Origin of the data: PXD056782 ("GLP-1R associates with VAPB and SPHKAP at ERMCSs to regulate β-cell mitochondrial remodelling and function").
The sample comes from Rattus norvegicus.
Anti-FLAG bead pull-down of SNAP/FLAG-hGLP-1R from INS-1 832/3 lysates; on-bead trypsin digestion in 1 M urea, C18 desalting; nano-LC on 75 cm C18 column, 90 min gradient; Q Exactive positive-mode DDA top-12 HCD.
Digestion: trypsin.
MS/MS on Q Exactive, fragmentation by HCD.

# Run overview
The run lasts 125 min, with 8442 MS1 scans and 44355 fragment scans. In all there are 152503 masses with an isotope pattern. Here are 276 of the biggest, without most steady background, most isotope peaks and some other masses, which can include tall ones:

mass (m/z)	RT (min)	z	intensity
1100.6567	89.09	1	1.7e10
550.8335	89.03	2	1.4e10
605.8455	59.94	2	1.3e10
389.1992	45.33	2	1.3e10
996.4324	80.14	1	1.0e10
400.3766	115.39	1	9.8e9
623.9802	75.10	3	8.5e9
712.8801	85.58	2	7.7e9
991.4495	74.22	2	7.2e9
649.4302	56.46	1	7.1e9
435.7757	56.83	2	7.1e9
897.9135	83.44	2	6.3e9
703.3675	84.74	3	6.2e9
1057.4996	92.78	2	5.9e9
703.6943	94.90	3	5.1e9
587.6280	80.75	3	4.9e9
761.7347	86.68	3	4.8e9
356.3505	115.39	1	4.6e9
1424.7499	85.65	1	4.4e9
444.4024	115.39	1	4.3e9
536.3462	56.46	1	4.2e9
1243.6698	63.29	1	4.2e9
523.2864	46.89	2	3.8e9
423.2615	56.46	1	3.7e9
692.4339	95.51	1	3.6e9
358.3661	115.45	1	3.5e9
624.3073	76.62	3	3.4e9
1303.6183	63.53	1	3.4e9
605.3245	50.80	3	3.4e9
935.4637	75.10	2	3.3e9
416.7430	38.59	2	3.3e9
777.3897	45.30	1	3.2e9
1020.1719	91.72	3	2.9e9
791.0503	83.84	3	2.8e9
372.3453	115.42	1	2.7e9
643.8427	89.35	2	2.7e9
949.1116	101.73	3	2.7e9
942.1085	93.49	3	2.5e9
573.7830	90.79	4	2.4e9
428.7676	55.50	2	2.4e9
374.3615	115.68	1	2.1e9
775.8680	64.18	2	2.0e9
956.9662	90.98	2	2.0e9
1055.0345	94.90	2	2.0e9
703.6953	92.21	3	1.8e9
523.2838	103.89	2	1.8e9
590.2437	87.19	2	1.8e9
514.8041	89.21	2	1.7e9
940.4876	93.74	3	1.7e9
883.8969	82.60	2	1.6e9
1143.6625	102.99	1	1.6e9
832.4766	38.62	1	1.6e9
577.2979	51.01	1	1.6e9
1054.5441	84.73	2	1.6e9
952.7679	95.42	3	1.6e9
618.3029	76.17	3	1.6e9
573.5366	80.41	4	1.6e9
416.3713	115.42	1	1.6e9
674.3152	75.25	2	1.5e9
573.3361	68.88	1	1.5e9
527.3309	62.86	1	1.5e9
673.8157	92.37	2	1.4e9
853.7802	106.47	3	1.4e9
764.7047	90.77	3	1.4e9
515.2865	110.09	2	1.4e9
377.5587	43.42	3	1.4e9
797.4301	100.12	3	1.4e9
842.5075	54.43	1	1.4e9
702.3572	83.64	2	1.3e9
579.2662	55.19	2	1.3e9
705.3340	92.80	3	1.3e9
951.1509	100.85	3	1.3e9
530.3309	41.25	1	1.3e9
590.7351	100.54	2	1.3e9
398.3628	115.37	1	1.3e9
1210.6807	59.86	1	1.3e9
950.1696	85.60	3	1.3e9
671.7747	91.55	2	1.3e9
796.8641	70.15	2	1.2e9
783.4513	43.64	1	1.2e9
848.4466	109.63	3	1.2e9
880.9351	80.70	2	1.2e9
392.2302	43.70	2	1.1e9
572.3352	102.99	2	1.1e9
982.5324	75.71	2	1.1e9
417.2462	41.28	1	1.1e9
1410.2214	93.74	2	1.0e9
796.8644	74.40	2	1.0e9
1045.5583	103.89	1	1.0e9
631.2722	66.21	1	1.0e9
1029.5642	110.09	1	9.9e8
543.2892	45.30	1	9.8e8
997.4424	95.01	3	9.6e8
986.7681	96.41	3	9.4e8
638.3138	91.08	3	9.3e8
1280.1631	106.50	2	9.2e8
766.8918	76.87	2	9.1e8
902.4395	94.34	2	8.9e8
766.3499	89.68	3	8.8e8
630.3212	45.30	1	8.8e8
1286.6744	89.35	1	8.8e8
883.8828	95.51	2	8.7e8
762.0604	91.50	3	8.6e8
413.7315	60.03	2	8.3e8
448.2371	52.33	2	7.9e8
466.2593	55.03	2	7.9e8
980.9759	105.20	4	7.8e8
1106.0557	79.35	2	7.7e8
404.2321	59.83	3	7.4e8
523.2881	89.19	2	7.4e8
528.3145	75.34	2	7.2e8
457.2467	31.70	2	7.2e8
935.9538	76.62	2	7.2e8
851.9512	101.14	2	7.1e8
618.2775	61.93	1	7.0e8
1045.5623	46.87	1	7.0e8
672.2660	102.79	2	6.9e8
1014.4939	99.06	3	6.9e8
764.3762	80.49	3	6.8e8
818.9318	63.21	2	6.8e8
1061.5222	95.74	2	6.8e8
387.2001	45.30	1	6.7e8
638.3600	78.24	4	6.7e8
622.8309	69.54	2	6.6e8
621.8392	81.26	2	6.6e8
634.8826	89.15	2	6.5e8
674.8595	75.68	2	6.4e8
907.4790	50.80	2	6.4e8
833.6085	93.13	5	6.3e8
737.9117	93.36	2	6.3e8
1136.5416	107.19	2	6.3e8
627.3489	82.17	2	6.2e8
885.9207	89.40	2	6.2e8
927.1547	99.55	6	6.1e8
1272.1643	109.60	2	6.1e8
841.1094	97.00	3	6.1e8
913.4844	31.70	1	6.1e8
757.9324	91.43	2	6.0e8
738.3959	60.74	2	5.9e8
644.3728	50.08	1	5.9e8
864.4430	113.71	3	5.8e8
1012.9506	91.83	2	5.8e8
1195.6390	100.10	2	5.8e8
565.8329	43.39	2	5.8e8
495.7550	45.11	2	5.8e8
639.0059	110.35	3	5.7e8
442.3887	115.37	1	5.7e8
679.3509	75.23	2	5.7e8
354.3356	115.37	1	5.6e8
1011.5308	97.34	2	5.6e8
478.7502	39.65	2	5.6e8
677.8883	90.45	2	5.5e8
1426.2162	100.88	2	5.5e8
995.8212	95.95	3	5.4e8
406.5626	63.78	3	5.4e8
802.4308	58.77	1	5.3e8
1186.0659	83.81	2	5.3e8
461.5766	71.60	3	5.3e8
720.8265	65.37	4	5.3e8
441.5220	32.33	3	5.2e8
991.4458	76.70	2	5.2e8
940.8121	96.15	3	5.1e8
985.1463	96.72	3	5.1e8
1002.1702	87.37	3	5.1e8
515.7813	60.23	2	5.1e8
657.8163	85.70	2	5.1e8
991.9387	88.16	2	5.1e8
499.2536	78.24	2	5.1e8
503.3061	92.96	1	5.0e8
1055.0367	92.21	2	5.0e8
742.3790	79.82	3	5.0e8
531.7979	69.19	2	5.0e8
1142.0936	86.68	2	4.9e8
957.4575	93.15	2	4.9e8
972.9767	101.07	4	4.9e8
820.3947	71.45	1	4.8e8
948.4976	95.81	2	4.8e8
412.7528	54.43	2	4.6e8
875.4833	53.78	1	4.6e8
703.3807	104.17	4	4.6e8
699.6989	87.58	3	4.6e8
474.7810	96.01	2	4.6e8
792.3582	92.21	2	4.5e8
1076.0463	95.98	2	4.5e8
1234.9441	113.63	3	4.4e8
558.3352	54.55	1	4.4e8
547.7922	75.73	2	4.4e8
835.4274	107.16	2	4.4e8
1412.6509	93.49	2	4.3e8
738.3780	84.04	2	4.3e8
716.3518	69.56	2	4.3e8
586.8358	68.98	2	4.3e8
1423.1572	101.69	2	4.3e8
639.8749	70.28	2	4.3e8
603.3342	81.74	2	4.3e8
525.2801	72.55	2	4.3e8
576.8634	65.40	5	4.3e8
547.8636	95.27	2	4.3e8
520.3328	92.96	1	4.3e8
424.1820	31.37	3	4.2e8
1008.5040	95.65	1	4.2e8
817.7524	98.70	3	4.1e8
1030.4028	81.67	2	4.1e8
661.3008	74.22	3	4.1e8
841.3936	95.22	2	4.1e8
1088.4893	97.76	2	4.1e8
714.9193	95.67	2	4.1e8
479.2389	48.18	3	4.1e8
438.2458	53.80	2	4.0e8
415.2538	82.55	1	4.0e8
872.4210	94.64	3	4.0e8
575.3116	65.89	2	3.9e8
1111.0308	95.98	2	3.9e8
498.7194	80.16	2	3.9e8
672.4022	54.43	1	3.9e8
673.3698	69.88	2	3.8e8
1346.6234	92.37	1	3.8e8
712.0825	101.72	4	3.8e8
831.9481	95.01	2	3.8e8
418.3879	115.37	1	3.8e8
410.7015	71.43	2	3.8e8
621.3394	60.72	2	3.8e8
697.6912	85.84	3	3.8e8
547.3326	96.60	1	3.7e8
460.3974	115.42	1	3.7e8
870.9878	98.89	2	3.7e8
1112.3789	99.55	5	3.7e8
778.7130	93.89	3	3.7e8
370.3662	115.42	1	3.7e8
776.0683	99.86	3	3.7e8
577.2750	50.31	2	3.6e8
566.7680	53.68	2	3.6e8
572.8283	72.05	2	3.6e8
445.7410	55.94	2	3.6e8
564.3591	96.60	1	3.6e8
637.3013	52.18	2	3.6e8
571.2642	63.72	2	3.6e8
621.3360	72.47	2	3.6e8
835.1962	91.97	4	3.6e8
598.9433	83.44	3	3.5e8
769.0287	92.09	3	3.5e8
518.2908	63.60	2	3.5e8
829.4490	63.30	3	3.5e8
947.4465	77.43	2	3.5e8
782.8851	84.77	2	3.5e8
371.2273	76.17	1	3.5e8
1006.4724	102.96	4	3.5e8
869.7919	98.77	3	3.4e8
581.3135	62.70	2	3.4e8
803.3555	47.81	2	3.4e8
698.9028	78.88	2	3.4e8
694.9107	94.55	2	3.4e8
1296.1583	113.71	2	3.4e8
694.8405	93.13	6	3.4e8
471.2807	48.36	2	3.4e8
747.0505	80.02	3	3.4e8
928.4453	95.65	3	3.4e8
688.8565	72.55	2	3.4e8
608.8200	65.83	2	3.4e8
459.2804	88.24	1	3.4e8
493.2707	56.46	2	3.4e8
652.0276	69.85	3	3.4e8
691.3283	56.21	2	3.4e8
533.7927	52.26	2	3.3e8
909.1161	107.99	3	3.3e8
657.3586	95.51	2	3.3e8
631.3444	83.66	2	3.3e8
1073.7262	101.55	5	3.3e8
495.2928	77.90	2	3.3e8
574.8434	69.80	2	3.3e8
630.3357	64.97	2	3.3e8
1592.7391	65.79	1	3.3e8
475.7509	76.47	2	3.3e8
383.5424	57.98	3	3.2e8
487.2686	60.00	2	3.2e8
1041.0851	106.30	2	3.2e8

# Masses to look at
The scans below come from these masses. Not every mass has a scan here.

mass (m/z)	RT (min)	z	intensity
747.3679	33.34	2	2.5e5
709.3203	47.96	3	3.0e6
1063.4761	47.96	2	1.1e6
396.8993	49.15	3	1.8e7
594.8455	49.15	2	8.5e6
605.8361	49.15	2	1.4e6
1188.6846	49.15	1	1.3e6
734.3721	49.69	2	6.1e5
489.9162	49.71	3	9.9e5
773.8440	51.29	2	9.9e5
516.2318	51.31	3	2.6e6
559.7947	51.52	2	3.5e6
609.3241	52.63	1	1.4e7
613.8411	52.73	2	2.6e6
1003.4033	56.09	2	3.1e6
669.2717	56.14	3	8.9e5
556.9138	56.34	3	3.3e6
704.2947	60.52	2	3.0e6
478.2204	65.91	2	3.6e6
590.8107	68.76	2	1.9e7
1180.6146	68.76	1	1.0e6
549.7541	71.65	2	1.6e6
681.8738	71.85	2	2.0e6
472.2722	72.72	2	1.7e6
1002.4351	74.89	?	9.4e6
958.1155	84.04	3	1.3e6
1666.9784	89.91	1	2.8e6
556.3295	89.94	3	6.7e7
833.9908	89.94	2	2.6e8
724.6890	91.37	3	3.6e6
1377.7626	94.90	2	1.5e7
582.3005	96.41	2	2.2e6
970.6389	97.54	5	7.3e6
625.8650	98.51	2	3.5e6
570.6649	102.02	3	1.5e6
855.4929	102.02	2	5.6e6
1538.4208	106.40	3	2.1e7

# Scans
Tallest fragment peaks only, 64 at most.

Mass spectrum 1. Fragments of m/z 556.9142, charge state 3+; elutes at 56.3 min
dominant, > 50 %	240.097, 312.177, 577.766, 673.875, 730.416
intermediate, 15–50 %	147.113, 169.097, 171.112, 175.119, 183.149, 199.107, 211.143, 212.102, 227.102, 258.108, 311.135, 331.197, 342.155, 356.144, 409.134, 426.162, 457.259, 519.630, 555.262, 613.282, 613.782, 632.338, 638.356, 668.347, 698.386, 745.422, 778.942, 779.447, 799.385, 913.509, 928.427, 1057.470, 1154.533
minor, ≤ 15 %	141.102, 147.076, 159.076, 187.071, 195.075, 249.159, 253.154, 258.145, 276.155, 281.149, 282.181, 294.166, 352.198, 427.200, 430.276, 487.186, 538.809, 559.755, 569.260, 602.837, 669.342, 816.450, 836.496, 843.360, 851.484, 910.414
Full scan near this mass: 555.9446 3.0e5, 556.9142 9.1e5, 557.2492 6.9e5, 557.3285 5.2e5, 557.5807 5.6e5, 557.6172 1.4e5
Assignment: EQADAPEEMLQDHR, 99%
Peak assignments: {"y1": 175.119, "y2": 312.177, "y3": 427.200, "y4": 555.262, "y5": 668.347, "y6": 799.385, "y7": 928.427, "y8": 1057.470, "y9": 1154.533, "y9++": 577.766, "y10++": 613.282, "b2": 258.108, "y2-H2O": 294.166, "y7-H2O": 910.414, "b2-H2O": 240.097, "b3-H2O": 311.135, "b4-H2O": 426.162, "internal-PEE": 356.144, "internal-PEEM": 487.186, "y10++ M+1": 613.782}

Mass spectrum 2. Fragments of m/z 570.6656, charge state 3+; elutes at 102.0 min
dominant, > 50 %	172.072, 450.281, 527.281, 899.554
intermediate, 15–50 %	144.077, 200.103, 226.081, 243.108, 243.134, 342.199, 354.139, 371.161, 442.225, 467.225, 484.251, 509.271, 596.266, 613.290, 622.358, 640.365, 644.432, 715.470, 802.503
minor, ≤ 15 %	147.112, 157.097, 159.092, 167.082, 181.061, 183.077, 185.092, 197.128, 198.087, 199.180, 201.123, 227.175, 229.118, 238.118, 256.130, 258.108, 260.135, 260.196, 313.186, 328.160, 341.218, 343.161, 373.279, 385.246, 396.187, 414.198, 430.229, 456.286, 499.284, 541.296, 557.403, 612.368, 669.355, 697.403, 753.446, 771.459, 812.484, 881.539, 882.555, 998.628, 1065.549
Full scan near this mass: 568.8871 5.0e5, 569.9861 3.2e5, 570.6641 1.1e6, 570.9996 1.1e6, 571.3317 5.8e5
Assignment: (carb)-QAQIEVVPSASALIIK, 90%
Peak assignments: {"y1": 147.112, "y2": 260.196, "y3": 373.279, "y5": 557.403, "y6": 644.432, "y7": 715.470, "y8": 802.503, "y9": 899.554, "y9++": 450.281, "y10": 998.628, "b1": 172.072, "b2": 243.108, "b4": 484.251, "b5": 613.290, "y9-H2O": 881.539, "b2-NH3": 226.081, "b3-NH3": 354.139, "b4-NH3": 467.225, "b5-NH3": 596.266, "a1": 144.077, "internal-PS-CO": 157.097, "internal-PS-H2O": 167.082, "internal-PS": 185.092, "internal-VP": 197.128, "internal-LI-CO": 199.180, "internal-AQ": 200.103, "internal-EV-CO": 201.123, "internal-LI": 227.175, "internal-EV": 229.118, "internal-PSA-H2O": 238.118, "internal-IE": 243.134, "internal-PSA": 256.130, "internal-AQI": 313.186, "internal-IEV": 342.199, "internal-PSAS": 343.161, "internal-SALI": 385.246, "internal-PSASA": 414.198, "internal-PSASAL": 527.281}

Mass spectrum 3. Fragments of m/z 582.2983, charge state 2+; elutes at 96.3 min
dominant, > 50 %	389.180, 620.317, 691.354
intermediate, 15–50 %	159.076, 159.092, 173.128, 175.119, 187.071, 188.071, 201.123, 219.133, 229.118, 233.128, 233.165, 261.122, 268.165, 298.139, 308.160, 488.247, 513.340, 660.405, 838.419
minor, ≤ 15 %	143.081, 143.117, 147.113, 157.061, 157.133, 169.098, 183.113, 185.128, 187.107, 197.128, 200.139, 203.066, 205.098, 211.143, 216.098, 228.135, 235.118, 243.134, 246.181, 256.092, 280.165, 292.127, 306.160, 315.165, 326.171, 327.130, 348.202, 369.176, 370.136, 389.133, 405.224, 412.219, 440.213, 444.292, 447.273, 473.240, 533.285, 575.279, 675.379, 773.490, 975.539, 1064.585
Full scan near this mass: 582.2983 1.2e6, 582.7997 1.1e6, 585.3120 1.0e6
Assignment: (pyro)-QTLFASQVMR, 99%
Peak assignments: {"y1": 175.119, "y2": 306.160, "y3": 405.224, "y4": 533.285, "y5": 620.317, "y6": 691.354, "y7": 838.419, "b3": 326.171, "b4": 473.240, "b3-H2O": 308.160, "internal-SQV": 315.165}

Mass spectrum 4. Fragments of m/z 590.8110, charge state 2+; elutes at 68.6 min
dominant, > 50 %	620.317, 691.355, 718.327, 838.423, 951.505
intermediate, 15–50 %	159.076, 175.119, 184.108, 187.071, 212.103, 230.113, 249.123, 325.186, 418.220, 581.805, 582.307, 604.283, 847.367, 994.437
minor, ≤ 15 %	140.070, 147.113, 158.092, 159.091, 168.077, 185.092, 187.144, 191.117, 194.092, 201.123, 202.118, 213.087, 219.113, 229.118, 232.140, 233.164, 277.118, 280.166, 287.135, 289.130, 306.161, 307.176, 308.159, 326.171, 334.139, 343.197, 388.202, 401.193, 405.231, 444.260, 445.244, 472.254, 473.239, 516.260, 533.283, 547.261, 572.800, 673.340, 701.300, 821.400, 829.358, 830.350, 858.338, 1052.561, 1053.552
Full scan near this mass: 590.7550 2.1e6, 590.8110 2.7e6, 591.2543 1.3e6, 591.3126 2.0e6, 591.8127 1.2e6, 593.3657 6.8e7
Against scan 3, the neutral mass is about 17.03 Da heavier. The peaks in common include scan 3's y1, y2, y3, y4, y5, y6 and y7. Moved by the same mass: scan 3's b3 to 343.197.
Assignment: QTLFASQVMR, 99%
Peak assignments: {"y1": 175.119, "y2": 306.161, "y3": 405.231, "y4": 533.283, "y5": 620.317, "y6": 691.355, "y7": 838.423, "y8": 951.505, "y9": 1052.561, "b2": 230.113, "b3": 343.197, "y1-NH3": 158.092, "y2-NH3": 289.130, "y3-NH3": 388.202, "y4-NH3": 516.260, "y6-H2O": 673.340, "y7-NH3": 821.400, "b2-H2O": 212.103, "b2-NH3": 213.087, "b3-H2O": 325.186, "b3-NH3": 326.171, "b4-H2O": 472.254, "b4-NH3": 473.239, "a2": 202.118, "parent-H2O++": 581.805, "internal-AS": 159.076, "internal-FA-CO": 191.117, "internal-FA": 219.113, "internal-ASQ": 287.135, "parent-H2O++ M+1": 582.307}
Another precursor seems to contribute: DAFENGEWGR (2+, m/z 590.76): b2 187.071, y2 232.140, b3 334.139, y3 418.220, y4 547.261, y5 604.283, y6 718.327, y7 847.367, y8 994.437

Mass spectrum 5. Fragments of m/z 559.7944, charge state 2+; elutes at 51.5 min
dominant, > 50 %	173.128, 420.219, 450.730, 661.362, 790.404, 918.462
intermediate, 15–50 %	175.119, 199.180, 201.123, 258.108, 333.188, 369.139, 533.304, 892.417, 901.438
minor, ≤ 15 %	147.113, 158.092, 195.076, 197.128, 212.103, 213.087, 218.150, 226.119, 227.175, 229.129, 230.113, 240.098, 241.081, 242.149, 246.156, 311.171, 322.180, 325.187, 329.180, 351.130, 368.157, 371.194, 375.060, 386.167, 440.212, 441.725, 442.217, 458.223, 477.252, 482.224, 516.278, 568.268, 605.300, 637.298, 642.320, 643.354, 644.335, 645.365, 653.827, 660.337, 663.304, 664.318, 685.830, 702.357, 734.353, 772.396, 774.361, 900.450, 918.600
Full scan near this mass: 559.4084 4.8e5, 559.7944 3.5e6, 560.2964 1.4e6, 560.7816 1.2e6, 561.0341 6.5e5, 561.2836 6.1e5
Assignment: SLQEQLSSAR, 99%
Peak assignments: {"y1": 175.119, "y2": 246.156, "y3": 333.188, "y4": 420.219, "y5": 533.304, "y6": 661.362, "y7": 790.404, "y8": 918.462, "y9++": 516.278, "b2": 201.123, "b3": 329.180, "b4": 458.223, "y1-NH3": 158.092, "y2-NH3": 229.129, "y6-H2O": 643.354, "y6-NH3": 644.335, "y6-H2O++": 322.180, "y7-H2O": 772.396, "y8-H2O": 900.450, "y8-NH3": 901.438, "y8-H2O++": 450.730, "b3-H2O": 311.171, "b4-H2O": 440.212, "b5-H2O": 568.268, "a2": 173.128, "internal-QE-CO": 230.113, "internal-QE-H2O": 240.098, "internal-LQ": 242.149, "internal-QE": 258.108, "internal-QEQ-H2O": 368.157, "internal-LQE": 371.194, "internal-QEQ": 386.167}

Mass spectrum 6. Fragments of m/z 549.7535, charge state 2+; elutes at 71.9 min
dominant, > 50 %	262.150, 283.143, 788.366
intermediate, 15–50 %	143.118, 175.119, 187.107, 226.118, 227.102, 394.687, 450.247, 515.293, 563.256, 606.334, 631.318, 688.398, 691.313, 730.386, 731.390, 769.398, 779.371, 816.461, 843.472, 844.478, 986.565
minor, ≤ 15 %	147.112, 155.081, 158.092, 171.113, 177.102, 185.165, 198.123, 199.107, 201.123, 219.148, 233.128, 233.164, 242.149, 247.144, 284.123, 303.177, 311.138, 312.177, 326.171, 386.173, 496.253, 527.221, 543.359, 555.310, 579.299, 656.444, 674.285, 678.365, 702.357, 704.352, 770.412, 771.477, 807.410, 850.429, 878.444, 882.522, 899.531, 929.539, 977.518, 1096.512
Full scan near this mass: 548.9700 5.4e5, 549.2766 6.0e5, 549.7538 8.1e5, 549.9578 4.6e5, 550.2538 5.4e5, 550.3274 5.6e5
Assignment: YFPQWDSR, 99%
Peak assignments: {"y1": 175.119, "y2": 262.150, "y4": 563.256, "y5": 691.313, "y6": 788.366, "y6++": 394.687, "b2": 311.138, "y1-NH3": 158.092, "y5-NH3": 674.285, "y6-NH3++": 386.173, "a2": 283.143, "internal-PQWD": 527.221}
Another precursor seems to contribute: ISQDLALIAR (2+, m/z 550.33): b2 201.123, y5 543.359, y6 656.444, y8 899.531, y9 986.565

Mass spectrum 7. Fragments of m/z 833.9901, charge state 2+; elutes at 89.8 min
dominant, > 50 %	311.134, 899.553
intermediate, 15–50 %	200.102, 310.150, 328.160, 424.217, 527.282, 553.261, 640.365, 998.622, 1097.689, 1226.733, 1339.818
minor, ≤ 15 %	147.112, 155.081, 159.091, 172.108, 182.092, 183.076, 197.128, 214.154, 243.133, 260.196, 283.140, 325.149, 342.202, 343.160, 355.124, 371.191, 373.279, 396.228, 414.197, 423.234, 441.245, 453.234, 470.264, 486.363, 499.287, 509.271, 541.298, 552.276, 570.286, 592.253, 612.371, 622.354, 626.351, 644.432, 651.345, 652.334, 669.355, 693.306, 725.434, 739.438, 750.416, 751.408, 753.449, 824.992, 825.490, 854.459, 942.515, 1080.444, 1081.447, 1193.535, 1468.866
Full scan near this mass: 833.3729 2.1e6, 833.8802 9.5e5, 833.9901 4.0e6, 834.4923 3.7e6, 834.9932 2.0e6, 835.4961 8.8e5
Against scan 2, this peptide measures about 43.01 Da lighter. Recurring here: scan 2's y1, y2, y3, y6, y9 and y10. Shifted by that mass: that scan's b2 to 200.102, b4 to 441.245, b5 to 570.286.
Assignment: QAQIEVVPSASALIIK, 99%
Peak assignments: {"y1": 147.112, "y2": 260.196, "y3": 373.279, "y4": 486.363, "y6": 644.432, "y9": 899.553, "y10": 998.622, "y11": 1097.689, "y12": 1226.733, "y13": 1339.818, "b2": 200.102, "b3": 328.160, "b4": 441.245, "b5": 570.286, "b6": 669.355, "y14-H2O++": 725.434, "b2-H2O": 182.092, "b2-NH3": 183.076, "b3-H2O": 310.150, "b3-NH3": 311.134, "b4-H2O": 423.234, "b4-NH3": 424.217, "b5-H2O": 552.276, "b5-NH3": 553.261, "b6-H2O": 651.345, "b6-NH3": 652.334, "b7-H2O": 750.416, "a2": 172.108, "internal-VP": 197.128, "internal-IE": 243.133, "internal-IEV": 342.202, "internal-PSAS": 343.160, "internal-QIE": 371.191, "internal-PSASA": 414.197, "internal-PSASAL": 527.282}

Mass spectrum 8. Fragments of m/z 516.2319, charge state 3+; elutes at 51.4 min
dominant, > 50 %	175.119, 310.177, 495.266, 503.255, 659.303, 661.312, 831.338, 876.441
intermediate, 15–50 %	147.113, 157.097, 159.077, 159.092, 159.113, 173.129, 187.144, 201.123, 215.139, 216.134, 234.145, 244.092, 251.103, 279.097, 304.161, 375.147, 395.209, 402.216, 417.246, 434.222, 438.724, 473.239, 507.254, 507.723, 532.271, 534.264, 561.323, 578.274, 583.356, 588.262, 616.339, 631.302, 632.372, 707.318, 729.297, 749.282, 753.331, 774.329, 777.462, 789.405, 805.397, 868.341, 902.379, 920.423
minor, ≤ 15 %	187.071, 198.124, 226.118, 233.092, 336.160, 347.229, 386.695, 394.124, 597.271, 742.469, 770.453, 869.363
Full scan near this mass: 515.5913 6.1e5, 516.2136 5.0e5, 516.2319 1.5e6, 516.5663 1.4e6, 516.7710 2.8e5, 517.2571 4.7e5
Assignment: SKWDQAGDADYYK, 99%
Peak assignments: {"y1": 147.113, "y2": 310.177, "y3": 473.239, "y4": 588.262, "y5": 659.303, "y6": 774.329, "y7": 831.338, "y8": 902.379, "b2": 216.134, "b3": 402.216, "b2-H2O": 198.124, "internal-AGD": 244.092, "W immonium": 159.092}

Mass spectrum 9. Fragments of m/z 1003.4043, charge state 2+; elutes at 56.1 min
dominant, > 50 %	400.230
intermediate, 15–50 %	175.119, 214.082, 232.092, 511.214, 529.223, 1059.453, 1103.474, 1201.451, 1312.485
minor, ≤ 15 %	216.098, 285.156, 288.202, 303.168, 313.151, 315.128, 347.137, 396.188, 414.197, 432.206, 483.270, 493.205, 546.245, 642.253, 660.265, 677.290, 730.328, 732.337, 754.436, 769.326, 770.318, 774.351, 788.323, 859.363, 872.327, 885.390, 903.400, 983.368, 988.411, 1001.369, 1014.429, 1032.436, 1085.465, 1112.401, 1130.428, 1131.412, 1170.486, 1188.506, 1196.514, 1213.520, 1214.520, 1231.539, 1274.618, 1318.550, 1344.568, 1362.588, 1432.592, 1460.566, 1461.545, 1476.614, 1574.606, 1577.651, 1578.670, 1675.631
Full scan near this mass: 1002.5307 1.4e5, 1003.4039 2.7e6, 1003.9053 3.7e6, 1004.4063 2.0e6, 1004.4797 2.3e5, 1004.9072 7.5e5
Assignment: SGSVTNMQAEECSTT(ph)PQR, 95%
Peak assignments: {"y1": 175.119, "y3": 400.230, "y6": 769.326, "y7": 872.327, "y8": 1001.369, "y9": 1130.428, "y10": 1201.451, "y12": 1460.566, "y13": 1574.606, "y14": 1675.631, "b3": 232.092, "b5": 432.206, "b6": 546.245, "b7": 677.290, "y4-H3PO4": 483.270, "y7-H3PO4": 774.351, "y8-H3PO4": 903.400, "y8-H2O": 983.368, "y9-H3PO4": 1032.436, "y9-H2O": 1112.401, "y10-H3PO4": 1103.474, "y11-H3PO4": 1231.539, "y11-NH3": 1312.485, "y12-H3PO4": 1362.588, "y13-H3PO4": 1476.614, "y14-H3PO4": 1577.651, "b3-H2O": 214.082, "b4-H2O": 313.151, "b5-H2O": 414.197, "b6-NH3": 529.223, "b7-NH3": 660.265, "b8-NH3": 788.323, "b9-NH3": 859.363, "b10-NH3": 988.411, "internal-TN": 216.098, "internal-TNM": 347.137}

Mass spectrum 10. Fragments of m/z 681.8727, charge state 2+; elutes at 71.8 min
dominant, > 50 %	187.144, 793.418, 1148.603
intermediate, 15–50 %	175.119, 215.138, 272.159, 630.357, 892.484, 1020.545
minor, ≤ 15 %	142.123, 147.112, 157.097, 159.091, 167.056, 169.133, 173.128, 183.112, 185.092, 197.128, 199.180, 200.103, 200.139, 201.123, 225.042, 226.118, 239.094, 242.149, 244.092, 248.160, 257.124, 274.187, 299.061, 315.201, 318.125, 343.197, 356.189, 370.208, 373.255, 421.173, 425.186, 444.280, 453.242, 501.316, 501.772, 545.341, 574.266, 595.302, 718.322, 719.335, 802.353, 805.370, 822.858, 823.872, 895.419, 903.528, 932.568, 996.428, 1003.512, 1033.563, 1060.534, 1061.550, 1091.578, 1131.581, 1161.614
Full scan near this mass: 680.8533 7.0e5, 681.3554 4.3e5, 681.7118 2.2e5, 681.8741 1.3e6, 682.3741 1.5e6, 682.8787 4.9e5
Assignment: TIGAQVYEQVVR, 99%
Peak assignments: {"y1": 175.119, "y2": 274.187, "y3": 373.255, "y4": 501.316, "y5": 630.357, "y6": 793.418, "y7": 892.484, "y8": 1020.545, "y9": 1091.578, "y10": 1148.603, "b2": 215.138, "b3": 272.159, "b4": 343.197, "y8-NH3": 1003.512, "y8-H2O++": 501.772, "y10-NH3": 1131.581, "b2-H2O": 197.128, "b5-H2O": 453.242, "a2": 187.144, "a4": 315.201, "internal-AQ": 200.103, "internal-IGA": 242.149, "internal-GAQ": 257.124, "internal-IGAQ": 370.208, "internal-YEQ": 421.173}

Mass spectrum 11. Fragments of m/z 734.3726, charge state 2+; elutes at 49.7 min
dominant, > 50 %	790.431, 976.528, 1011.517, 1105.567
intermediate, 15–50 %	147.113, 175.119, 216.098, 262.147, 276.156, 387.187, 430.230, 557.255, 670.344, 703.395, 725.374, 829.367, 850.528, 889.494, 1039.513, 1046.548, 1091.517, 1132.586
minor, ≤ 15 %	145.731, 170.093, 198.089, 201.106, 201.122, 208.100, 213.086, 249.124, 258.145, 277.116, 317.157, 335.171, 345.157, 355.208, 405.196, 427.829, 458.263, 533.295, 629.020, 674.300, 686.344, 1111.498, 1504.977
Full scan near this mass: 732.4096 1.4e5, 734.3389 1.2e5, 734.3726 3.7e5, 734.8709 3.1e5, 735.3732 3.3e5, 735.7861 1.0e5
Assignment: GGTFESVSGIKEEK, 99%
Peak assignments: {"y1": 147.113, "y2": 276.156, "y3": 405.196, "y4": 533.295, "y6": 703.395, "y7": 790.431, "y8": 889.494, "y9": 976.528, "y10": 1105.567, "b3": 216.098, "y2-H2O": 258.145, "y3-H2O": 387.187, "b3-H2O": 198.089, "b4-H2O": 345.157, "parent-H2O++": 725.374, "internal-TF": 249.124, "internal-FE": 277.116}

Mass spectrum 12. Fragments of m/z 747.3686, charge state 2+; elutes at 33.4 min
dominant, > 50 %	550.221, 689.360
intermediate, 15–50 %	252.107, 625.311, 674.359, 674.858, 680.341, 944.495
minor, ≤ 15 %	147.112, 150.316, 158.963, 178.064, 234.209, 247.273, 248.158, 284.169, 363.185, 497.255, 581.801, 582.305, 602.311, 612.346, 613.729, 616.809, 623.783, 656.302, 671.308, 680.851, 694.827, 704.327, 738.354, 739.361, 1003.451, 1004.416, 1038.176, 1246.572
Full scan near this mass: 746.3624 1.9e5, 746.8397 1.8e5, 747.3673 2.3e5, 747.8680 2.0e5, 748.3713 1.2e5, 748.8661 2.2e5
Assignment: RYDDPEVQKDTK, 85%; alternatively anything else, 15%
Peak assignments: {"y1": 147.112, "y2": 248.158, "y3": 363.185, "y8": 944.495, "b4": 550.221, "b10++": 623.783, "y5-NH3": 602.311, "parent-H2O++": 738.354}

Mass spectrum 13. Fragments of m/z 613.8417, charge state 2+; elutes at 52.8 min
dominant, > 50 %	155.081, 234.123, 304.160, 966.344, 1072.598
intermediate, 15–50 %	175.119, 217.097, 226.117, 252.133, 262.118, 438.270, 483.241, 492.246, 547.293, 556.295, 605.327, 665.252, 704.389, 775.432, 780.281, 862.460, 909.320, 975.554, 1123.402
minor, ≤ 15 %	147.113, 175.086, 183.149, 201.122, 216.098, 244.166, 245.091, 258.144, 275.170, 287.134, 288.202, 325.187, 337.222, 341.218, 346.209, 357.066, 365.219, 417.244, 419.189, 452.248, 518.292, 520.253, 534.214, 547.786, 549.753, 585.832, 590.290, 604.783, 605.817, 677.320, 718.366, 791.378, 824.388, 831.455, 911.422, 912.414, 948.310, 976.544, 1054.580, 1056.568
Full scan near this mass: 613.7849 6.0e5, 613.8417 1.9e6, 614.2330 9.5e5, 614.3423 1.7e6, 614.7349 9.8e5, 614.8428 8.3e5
Assignment: GPPLSAVSTAAQK, 99%
Peak assignments: {"y1": 147.113, "y2": 275.170, "y3": 346.209, "y4": 417.244, "y5": 518.292, "y6": 605.327, "y7": 704.389, "y8": 775.432, "y9": 862.460, "y10": 975.554, "y11": 1072.598, "b2": 155.081, "b3": 252.133, "b4": 365.219, "b5": 452.248, "y2-NH3": 258.144, "y11-H2O": 1054.580, "b3-H2O": 234.123, "a4": 337.222}
Another precursor seems to contribute: NFGEDMDDER (2+, m/z 614.23): y1 175.119, b2 262.118, y2 304.160, y3 419.189, y4 534.214, y5 665.252, y6 780.281, y7 909.320, y8 966.344

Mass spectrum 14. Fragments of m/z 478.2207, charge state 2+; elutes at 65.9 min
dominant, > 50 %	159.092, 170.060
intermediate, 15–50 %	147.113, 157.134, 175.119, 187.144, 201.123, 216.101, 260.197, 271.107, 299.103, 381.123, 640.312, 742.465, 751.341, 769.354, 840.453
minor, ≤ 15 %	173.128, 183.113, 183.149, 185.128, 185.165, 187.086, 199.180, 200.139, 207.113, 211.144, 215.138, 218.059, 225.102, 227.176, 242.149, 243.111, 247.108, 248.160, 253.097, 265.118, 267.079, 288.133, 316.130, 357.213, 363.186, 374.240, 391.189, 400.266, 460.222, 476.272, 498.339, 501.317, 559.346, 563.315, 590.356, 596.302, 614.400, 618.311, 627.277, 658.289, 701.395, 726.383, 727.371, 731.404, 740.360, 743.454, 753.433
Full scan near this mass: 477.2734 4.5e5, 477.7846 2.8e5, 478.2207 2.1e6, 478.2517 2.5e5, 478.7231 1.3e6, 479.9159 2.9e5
Assignment: WEYCNLK, 99%
Peak assignments: {"y1": 147.113, "y2": 260.197, "y3": 374.240, "y5": 640.312, "y6": 769.354, "b2": 316.130, "y3-NH3": 357.213, "y4-NH3": 460.222, "y6-H2O": 751.341, "a2": 288.133, "internal-YCN": 381.123, "W immonium": 159.092}

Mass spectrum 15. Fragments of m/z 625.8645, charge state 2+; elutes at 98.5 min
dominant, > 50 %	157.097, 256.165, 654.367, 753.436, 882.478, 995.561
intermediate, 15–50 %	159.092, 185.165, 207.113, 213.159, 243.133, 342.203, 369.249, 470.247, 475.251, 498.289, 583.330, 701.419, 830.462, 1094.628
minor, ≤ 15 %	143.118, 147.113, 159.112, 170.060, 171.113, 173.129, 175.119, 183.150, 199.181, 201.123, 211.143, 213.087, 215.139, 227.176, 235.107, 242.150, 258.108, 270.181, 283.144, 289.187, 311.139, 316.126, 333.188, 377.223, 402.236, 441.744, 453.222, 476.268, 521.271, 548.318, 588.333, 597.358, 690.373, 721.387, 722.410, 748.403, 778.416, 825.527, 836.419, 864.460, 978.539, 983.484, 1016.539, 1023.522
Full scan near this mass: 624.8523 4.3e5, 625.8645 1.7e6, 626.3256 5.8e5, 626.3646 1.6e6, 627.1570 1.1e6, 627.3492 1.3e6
Assignment: (carb)-IVLEVALHSAR, 90%
Peak assignments: {"y1": 175.119, "y3": 333.188, "y4": 470.247, "y5": 583.330, "y6": 654.367, "y7": 753.436, "y7++": 377.223, "y8": 882.478, "y8++": 441.744, "y9": 995.561, "y10": 1094.628, "b1": 157.097, "b2": 256.165, "b3": 369.249, "b4": 498.289, "b5": 597.358, "y4-NH3": 453.222, "y8-H2O": 864.460, "y9-NH3": 978.539, "internal-VA-CO": 143.118, "internal-VA": 171.113, "internal-VL-CO": 185.165, "internal-VL": 213.159, "internal-LE-CO": 215.139, "internal-LE": 243.133, "internal-VLE": 342.203}

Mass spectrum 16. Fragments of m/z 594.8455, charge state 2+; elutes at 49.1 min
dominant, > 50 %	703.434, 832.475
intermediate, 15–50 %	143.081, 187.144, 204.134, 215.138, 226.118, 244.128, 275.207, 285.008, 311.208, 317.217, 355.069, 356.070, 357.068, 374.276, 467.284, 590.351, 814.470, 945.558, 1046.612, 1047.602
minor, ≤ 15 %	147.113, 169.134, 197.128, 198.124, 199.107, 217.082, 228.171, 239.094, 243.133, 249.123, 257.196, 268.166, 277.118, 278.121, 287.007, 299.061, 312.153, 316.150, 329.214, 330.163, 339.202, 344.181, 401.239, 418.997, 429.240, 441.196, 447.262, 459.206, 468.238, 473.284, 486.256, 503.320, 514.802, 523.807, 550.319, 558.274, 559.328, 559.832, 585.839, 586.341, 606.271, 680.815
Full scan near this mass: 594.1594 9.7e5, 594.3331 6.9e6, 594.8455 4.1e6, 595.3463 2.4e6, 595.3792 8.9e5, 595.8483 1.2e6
Assignment: AATLELSEVKK, 99%
Peak assignments: {"y1": 147.113, "y2": 275.207, "y3": 374.276, "y4": 503.320, "y5": 590.351, "y6": 703.434, "y7": 832.475, "y8": 945.558, "y8++": 473.284, "y9": 1046.612, "y9++": 523.807, "y10++": 559.328, "b2": 143.081, "b3": 244.128, "b5": 486.256, "y2-H2O": 257.196, "y7-H2O": 814.470, "y9-H2O++": 514.802, "y10-H2O++": 550.319, "b3-H2O": 226.118, "b4-H2O": 339.202, "b5-H2O": 468.238, "parent-H2O++": 585.839, "internal-TL-CO": 187.144, "internal-TL-H2O": 197.128, "internal-TL": 215.138, "internal-SE": 217.082, "internal-VK": 228.171, "internal-LE": 243.133, "internal-ELS-H2O": 312.153, "internal-SEV": 316.150, "internal-ELS": 330.163, "internal-TLE": 344.181, "internal-ELSE": 459.206, "y10++ M+1": 559.832, "parent-H2O++ M+1": 586.341}

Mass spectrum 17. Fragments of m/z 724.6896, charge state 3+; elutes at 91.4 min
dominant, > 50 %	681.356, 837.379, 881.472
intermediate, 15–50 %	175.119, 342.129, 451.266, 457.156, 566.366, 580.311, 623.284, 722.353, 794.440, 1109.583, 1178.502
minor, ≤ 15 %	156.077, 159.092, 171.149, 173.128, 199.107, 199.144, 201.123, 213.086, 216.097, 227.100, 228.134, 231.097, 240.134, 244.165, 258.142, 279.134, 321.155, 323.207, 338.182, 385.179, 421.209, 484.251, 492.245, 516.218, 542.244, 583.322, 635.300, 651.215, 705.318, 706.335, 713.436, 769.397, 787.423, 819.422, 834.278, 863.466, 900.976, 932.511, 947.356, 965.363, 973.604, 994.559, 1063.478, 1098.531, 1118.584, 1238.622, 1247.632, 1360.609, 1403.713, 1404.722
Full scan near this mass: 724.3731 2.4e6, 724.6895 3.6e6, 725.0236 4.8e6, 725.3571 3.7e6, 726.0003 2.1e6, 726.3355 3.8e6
Assignment: KEYAMVDPEDISITELYR, 99%
Peak assignments: {"y1": 175.119, "y2": 338.182, "y3": 451.266, "y4": 580.311, "y5": 681.356, "y6": 794.440, "y7": 881.472, "y8": 994.559, "y9": 1109.583, "y10": 1238.622, "b2": 258.142, "b3": 421.209, "b4": 492.245, "b5": 623.284, "b6": 722.353, "b7": 837.379, "b9": 1063.478, "b10": 1178.502, "y2-NH3": 321.155, "y7-H2O": 863.466, "b2-H2O": 240.134, "b12-H2O": 1360.609, "internal-IS-CO": 173.128, "internal-PE-CO": 199.107, "internal-IS": 201.123, "internal-DP": 213.086, "internal-PE": 227.100, "internal-TE": 231.097, "internal-DPE": 342.129, "internal-DPED": 457.156, "internal-PEDIS": 542.244}

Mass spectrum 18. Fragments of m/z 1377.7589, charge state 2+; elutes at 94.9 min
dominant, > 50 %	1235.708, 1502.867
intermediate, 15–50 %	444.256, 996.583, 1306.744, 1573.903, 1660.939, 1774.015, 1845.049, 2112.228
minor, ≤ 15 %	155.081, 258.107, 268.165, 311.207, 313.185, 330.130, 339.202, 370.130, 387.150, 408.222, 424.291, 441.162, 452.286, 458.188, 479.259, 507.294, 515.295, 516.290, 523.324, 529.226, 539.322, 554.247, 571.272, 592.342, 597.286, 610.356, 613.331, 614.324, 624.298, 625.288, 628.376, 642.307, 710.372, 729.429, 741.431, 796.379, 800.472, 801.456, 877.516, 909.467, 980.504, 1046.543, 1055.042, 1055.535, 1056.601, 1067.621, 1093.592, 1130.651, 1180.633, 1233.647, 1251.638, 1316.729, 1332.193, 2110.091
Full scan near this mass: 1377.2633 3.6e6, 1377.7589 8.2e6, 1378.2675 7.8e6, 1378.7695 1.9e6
Assignment: LAQEEAPGLALSAPVAPAAPVATLAPATR isolated at M+1, 99%
Peak assignments: {"y4": 444.256, "y5": 515.295, "y6": 628.376, "y7": 729.429, "y8": 800.472, "y10": 996.583, "y11": 1067.621, "y13": 1235.708, "y14": 1306.744, "y16": 1502.867, "y17": 1573.903, "y18": 1660.939, "y19": 1774.015, "y20": 1845.049, "y23": 2112.228, "y23++": 1056.601, "b3": 313.185, "b5": 571.272, "b6": 642.307, "b8": 796.379, "b9": 909.467, "b10": 980.504, "b11": 1093.592, "b12": 1180.633, "b13": 1251.638, "y6-H2O": 610.356, "b5-NH3": 554.247, "b6-H2O": 624.298, "b6-NH3": 625.288, "b13-H2O": 1233.647, "internal-PG": 155.081, "internal-QE": 258.107, "internal-PGL": 268.165, "internal-EEA": 330.130, "internal-APGL": 339.202, "internal-QEE": 387.150, "internal-PGLAL": 452.286, "internal-AQEE": 458.188, "internal-PVAPAA": 507.294, "internal-PGLALS": 539.322}

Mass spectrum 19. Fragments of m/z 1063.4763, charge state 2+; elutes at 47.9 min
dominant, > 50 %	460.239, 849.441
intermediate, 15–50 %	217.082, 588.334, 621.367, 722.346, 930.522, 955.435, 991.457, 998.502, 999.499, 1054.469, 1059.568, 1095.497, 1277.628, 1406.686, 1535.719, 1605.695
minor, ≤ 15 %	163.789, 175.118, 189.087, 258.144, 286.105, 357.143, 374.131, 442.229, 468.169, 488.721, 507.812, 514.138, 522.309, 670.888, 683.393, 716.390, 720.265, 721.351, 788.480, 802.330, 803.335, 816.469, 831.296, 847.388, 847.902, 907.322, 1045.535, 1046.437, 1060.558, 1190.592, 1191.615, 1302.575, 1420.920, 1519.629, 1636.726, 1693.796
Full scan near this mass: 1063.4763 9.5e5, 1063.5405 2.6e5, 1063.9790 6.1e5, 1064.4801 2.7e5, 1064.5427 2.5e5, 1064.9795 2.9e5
Assignment: SESEGTEESMETLQKPSEK, 99%
Peak assignments: {"y4": 460.239, "y5": 588.334, "y6": 716.390, "y8": 930.522, "y9": 1059.568, "y10": 1190.592, "y11": 1277.628, "y12": 1406.686, "y13": 1535.719, "y15": 1693.796, "y15++": 847.388, "y17++": 955.435, "b2": 217.082, "b7": 720.265, "y2-H2O": 258.144, "y4-H2O": 442.229, "b3-H2O": 286.105, "b8-H2O": 831.296, "a2": 189.087, "parent-H2O++": 1054.469}

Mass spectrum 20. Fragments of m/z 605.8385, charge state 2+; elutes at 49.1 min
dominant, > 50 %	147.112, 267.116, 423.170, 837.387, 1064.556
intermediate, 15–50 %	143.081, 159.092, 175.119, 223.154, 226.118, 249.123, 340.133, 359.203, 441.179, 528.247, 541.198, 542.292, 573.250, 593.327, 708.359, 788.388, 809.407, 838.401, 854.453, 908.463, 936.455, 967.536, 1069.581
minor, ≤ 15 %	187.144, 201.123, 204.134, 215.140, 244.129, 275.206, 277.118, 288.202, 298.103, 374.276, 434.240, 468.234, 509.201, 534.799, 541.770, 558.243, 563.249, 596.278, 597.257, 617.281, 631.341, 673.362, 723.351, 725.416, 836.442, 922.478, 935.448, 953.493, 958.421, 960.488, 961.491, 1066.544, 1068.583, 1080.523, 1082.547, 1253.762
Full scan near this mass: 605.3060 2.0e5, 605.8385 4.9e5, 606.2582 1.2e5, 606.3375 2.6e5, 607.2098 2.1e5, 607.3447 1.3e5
Against scan 16, this peptide measures about 21.99 Da heavier. Recurring here: scan 16's b2, b3, y1, y2 and y3. Moved by the same mass, divided by the ion's charge: scan 16's y6 to 725.416, y7 to 854.453, y8 to 967.536, y9 to 1068.583, y9++ to 534.799.
Assignment: AATLELSEVKK with a sodium ion in place of a proton (+21.982 Da) (unlocalised), 90%
Peak assignments: {"y1": 147.112, "y2": 275.206, "y3": 374.276, "y6": 725.416, "y7": 854.453, "y8": 967.536, "y9": 1068.583, "y9++": 534.799, "b2": 143.081, "b3": 244.129, "b8": 837.387, "b9": 936.455, "b10": 1064.556, "y7-H2O": 836.442, "b3-H2O": 226.118, "a9": 908.463}

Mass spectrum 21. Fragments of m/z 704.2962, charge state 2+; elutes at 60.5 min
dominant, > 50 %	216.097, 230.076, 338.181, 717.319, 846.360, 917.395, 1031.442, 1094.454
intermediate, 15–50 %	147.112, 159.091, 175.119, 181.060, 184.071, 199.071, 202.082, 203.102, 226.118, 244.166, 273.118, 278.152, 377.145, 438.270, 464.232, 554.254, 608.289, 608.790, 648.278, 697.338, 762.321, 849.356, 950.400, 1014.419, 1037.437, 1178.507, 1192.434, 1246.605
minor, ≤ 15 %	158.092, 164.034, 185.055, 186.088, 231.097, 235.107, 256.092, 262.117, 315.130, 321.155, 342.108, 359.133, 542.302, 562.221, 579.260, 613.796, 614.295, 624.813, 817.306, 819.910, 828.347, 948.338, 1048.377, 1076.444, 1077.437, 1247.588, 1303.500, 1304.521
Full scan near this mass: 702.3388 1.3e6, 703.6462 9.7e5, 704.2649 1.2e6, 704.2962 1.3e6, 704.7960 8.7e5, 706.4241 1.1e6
Assignment: NDFNAEYSEYR, 99%
Peak assignments: {"y1": 175.119, "y2": 338.181, "y4": 554.254, "y5": 717.319, "y6": 846.360, "y7": 917.395, "y8": 1031.442, "y9": 1178.507, "b2": 230.076, "b3": 377.145, "b5": 562.221, "y1-NH3": 158.092, "y2-NH3": 321.155, "y6-H2O": 828.347, "y8-NH3": 1014.419, "b3-H2O": 359.133, "a2": 202.082, "internal-NA": 186.088, "internal-FN": 262.117, "internal-NAE": 315.130}

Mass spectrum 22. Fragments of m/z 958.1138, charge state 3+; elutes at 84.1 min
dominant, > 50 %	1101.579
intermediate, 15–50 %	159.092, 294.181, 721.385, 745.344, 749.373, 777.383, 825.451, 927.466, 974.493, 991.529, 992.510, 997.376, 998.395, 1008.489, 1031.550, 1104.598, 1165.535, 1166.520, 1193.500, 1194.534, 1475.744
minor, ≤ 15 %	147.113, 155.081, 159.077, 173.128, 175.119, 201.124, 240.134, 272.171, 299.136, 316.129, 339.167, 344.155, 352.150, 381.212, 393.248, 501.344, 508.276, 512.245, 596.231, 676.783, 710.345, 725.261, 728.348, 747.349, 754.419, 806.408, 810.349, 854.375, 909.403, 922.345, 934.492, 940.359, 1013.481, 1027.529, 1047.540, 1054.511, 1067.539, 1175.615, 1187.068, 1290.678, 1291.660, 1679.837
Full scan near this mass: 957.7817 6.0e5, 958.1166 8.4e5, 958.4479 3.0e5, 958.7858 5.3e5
Assignment: AEEHEESQGPVGTETDAINQQLDVFK isolated at M+1, 90%
Peak assignments: {"y1": 147.113, "y2": 294.181, "y3": 393.248, "y4": 508.276, "y8": 991.529, "y9": 1104.598, "y11": 1290.678, "b5": 596.231, "b6": 725.261, "b8": 940.359, "b9": 997.376, "b11": 1193.500, "y8-NH3": 974.493, "b8-H2O": 922.345}

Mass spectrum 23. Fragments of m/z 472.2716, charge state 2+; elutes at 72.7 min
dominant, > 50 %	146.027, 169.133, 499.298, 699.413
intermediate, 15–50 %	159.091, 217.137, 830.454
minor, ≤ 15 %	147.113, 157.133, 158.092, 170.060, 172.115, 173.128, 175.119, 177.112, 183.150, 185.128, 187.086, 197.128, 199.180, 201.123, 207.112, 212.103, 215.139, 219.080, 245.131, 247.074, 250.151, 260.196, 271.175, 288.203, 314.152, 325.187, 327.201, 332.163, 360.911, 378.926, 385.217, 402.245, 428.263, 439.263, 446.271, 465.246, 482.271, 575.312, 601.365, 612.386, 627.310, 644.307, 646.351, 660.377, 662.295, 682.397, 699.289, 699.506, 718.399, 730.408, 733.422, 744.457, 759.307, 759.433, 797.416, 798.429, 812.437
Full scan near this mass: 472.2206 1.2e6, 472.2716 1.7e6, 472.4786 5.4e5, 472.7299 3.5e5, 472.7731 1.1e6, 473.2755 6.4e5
Assignment: IMSIPNLR, 95%
Peak assignments: {"y1": 175.119, "y2": 288.203, "y3": 402.245, "y4": 499.298, "y4++": 250.151, "y5": 612.386, "y6": 699.413, "y7": 830.454, "b2": 245.131, "b3": 332.163, "y1-NH3": 158.092, "y2-NH3": 271.175, "y3-NH3": 385.217, "y4-NH3": 482.271, "y7-H2O": 812.437, "b3-H2O": 314.152, "a2": 217.137, "internal-SI-CO": 173.128, "internal-SI": 201.123, "internal-PN": 212.103, "internal-MS": 219.080, "internal-IPN": 325.187}

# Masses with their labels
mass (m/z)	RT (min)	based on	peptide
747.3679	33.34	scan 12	RYDDPEVQKDTK
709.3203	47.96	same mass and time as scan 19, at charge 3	SESEGTEESMETLQKPSEK
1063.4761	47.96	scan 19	SESEGTEESMETLQKPSEK
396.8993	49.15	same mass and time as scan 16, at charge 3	AATLELSEVKK
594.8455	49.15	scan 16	AATLELSEVKK
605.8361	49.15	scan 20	AATLELSEVKK, carrying a sodium ion in place of a proton (+21.982 Da) at an undetermined site
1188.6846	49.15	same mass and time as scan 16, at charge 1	AATLELSEVKK
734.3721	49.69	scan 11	GGTFESVSGIKEEK
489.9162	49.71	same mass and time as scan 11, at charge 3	GGTFESVSGIKEEK
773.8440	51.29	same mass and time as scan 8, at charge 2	SKWDQAGDADYYK
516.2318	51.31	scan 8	SKWDQAGDADYYK
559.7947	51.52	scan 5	SLQEQLSSAR
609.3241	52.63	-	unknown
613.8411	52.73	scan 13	GPPLSAVSTAAQK
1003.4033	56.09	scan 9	SGSVTNMQAEECSTT(ph)PQR
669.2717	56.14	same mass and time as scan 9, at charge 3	SGSVTNMQAEECSTT(ph)PQR
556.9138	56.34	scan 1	EQADAPEEMLQDHR
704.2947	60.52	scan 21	NDFNAEYSEYR
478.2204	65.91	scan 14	WEYCNLK
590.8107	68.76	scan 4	QTLFASQVMR
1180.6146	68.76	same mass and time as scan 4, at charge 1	QTLFASQVMR
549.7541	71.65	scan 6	YFPQWDSR
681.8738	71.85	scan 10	TIGAQVYEQVVR
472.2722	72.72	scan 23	IMSIPNLR
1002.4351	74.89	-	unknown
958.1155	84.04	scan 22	AEEHEESQGPVGTETDAINQQLDVFK isolated at M+1
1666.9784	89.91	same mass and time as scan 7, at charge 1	QAQIEVVPSASALIIK
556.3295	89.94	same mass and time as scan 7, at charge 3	QAQIEVVPSASALIIK
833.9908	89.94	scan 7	QAQIEVVPSASALIIK
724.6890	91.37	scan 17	KEYAMVDPEDISITELYR
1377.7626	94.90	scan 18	LAQEEAPGLALSAPVAPAAPVATLAPATR isolated at M+1
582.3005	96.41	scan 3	(pyro)-QTLFASQVMR
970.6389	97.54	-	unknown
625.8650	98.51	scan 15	(carb)-IVLEVALHSAR
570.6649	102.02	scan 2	(carb)-QAQIEVVPSASALIIK
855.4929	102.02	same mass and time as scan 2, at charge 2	(carb)-QAQIEVVPSASALIIK
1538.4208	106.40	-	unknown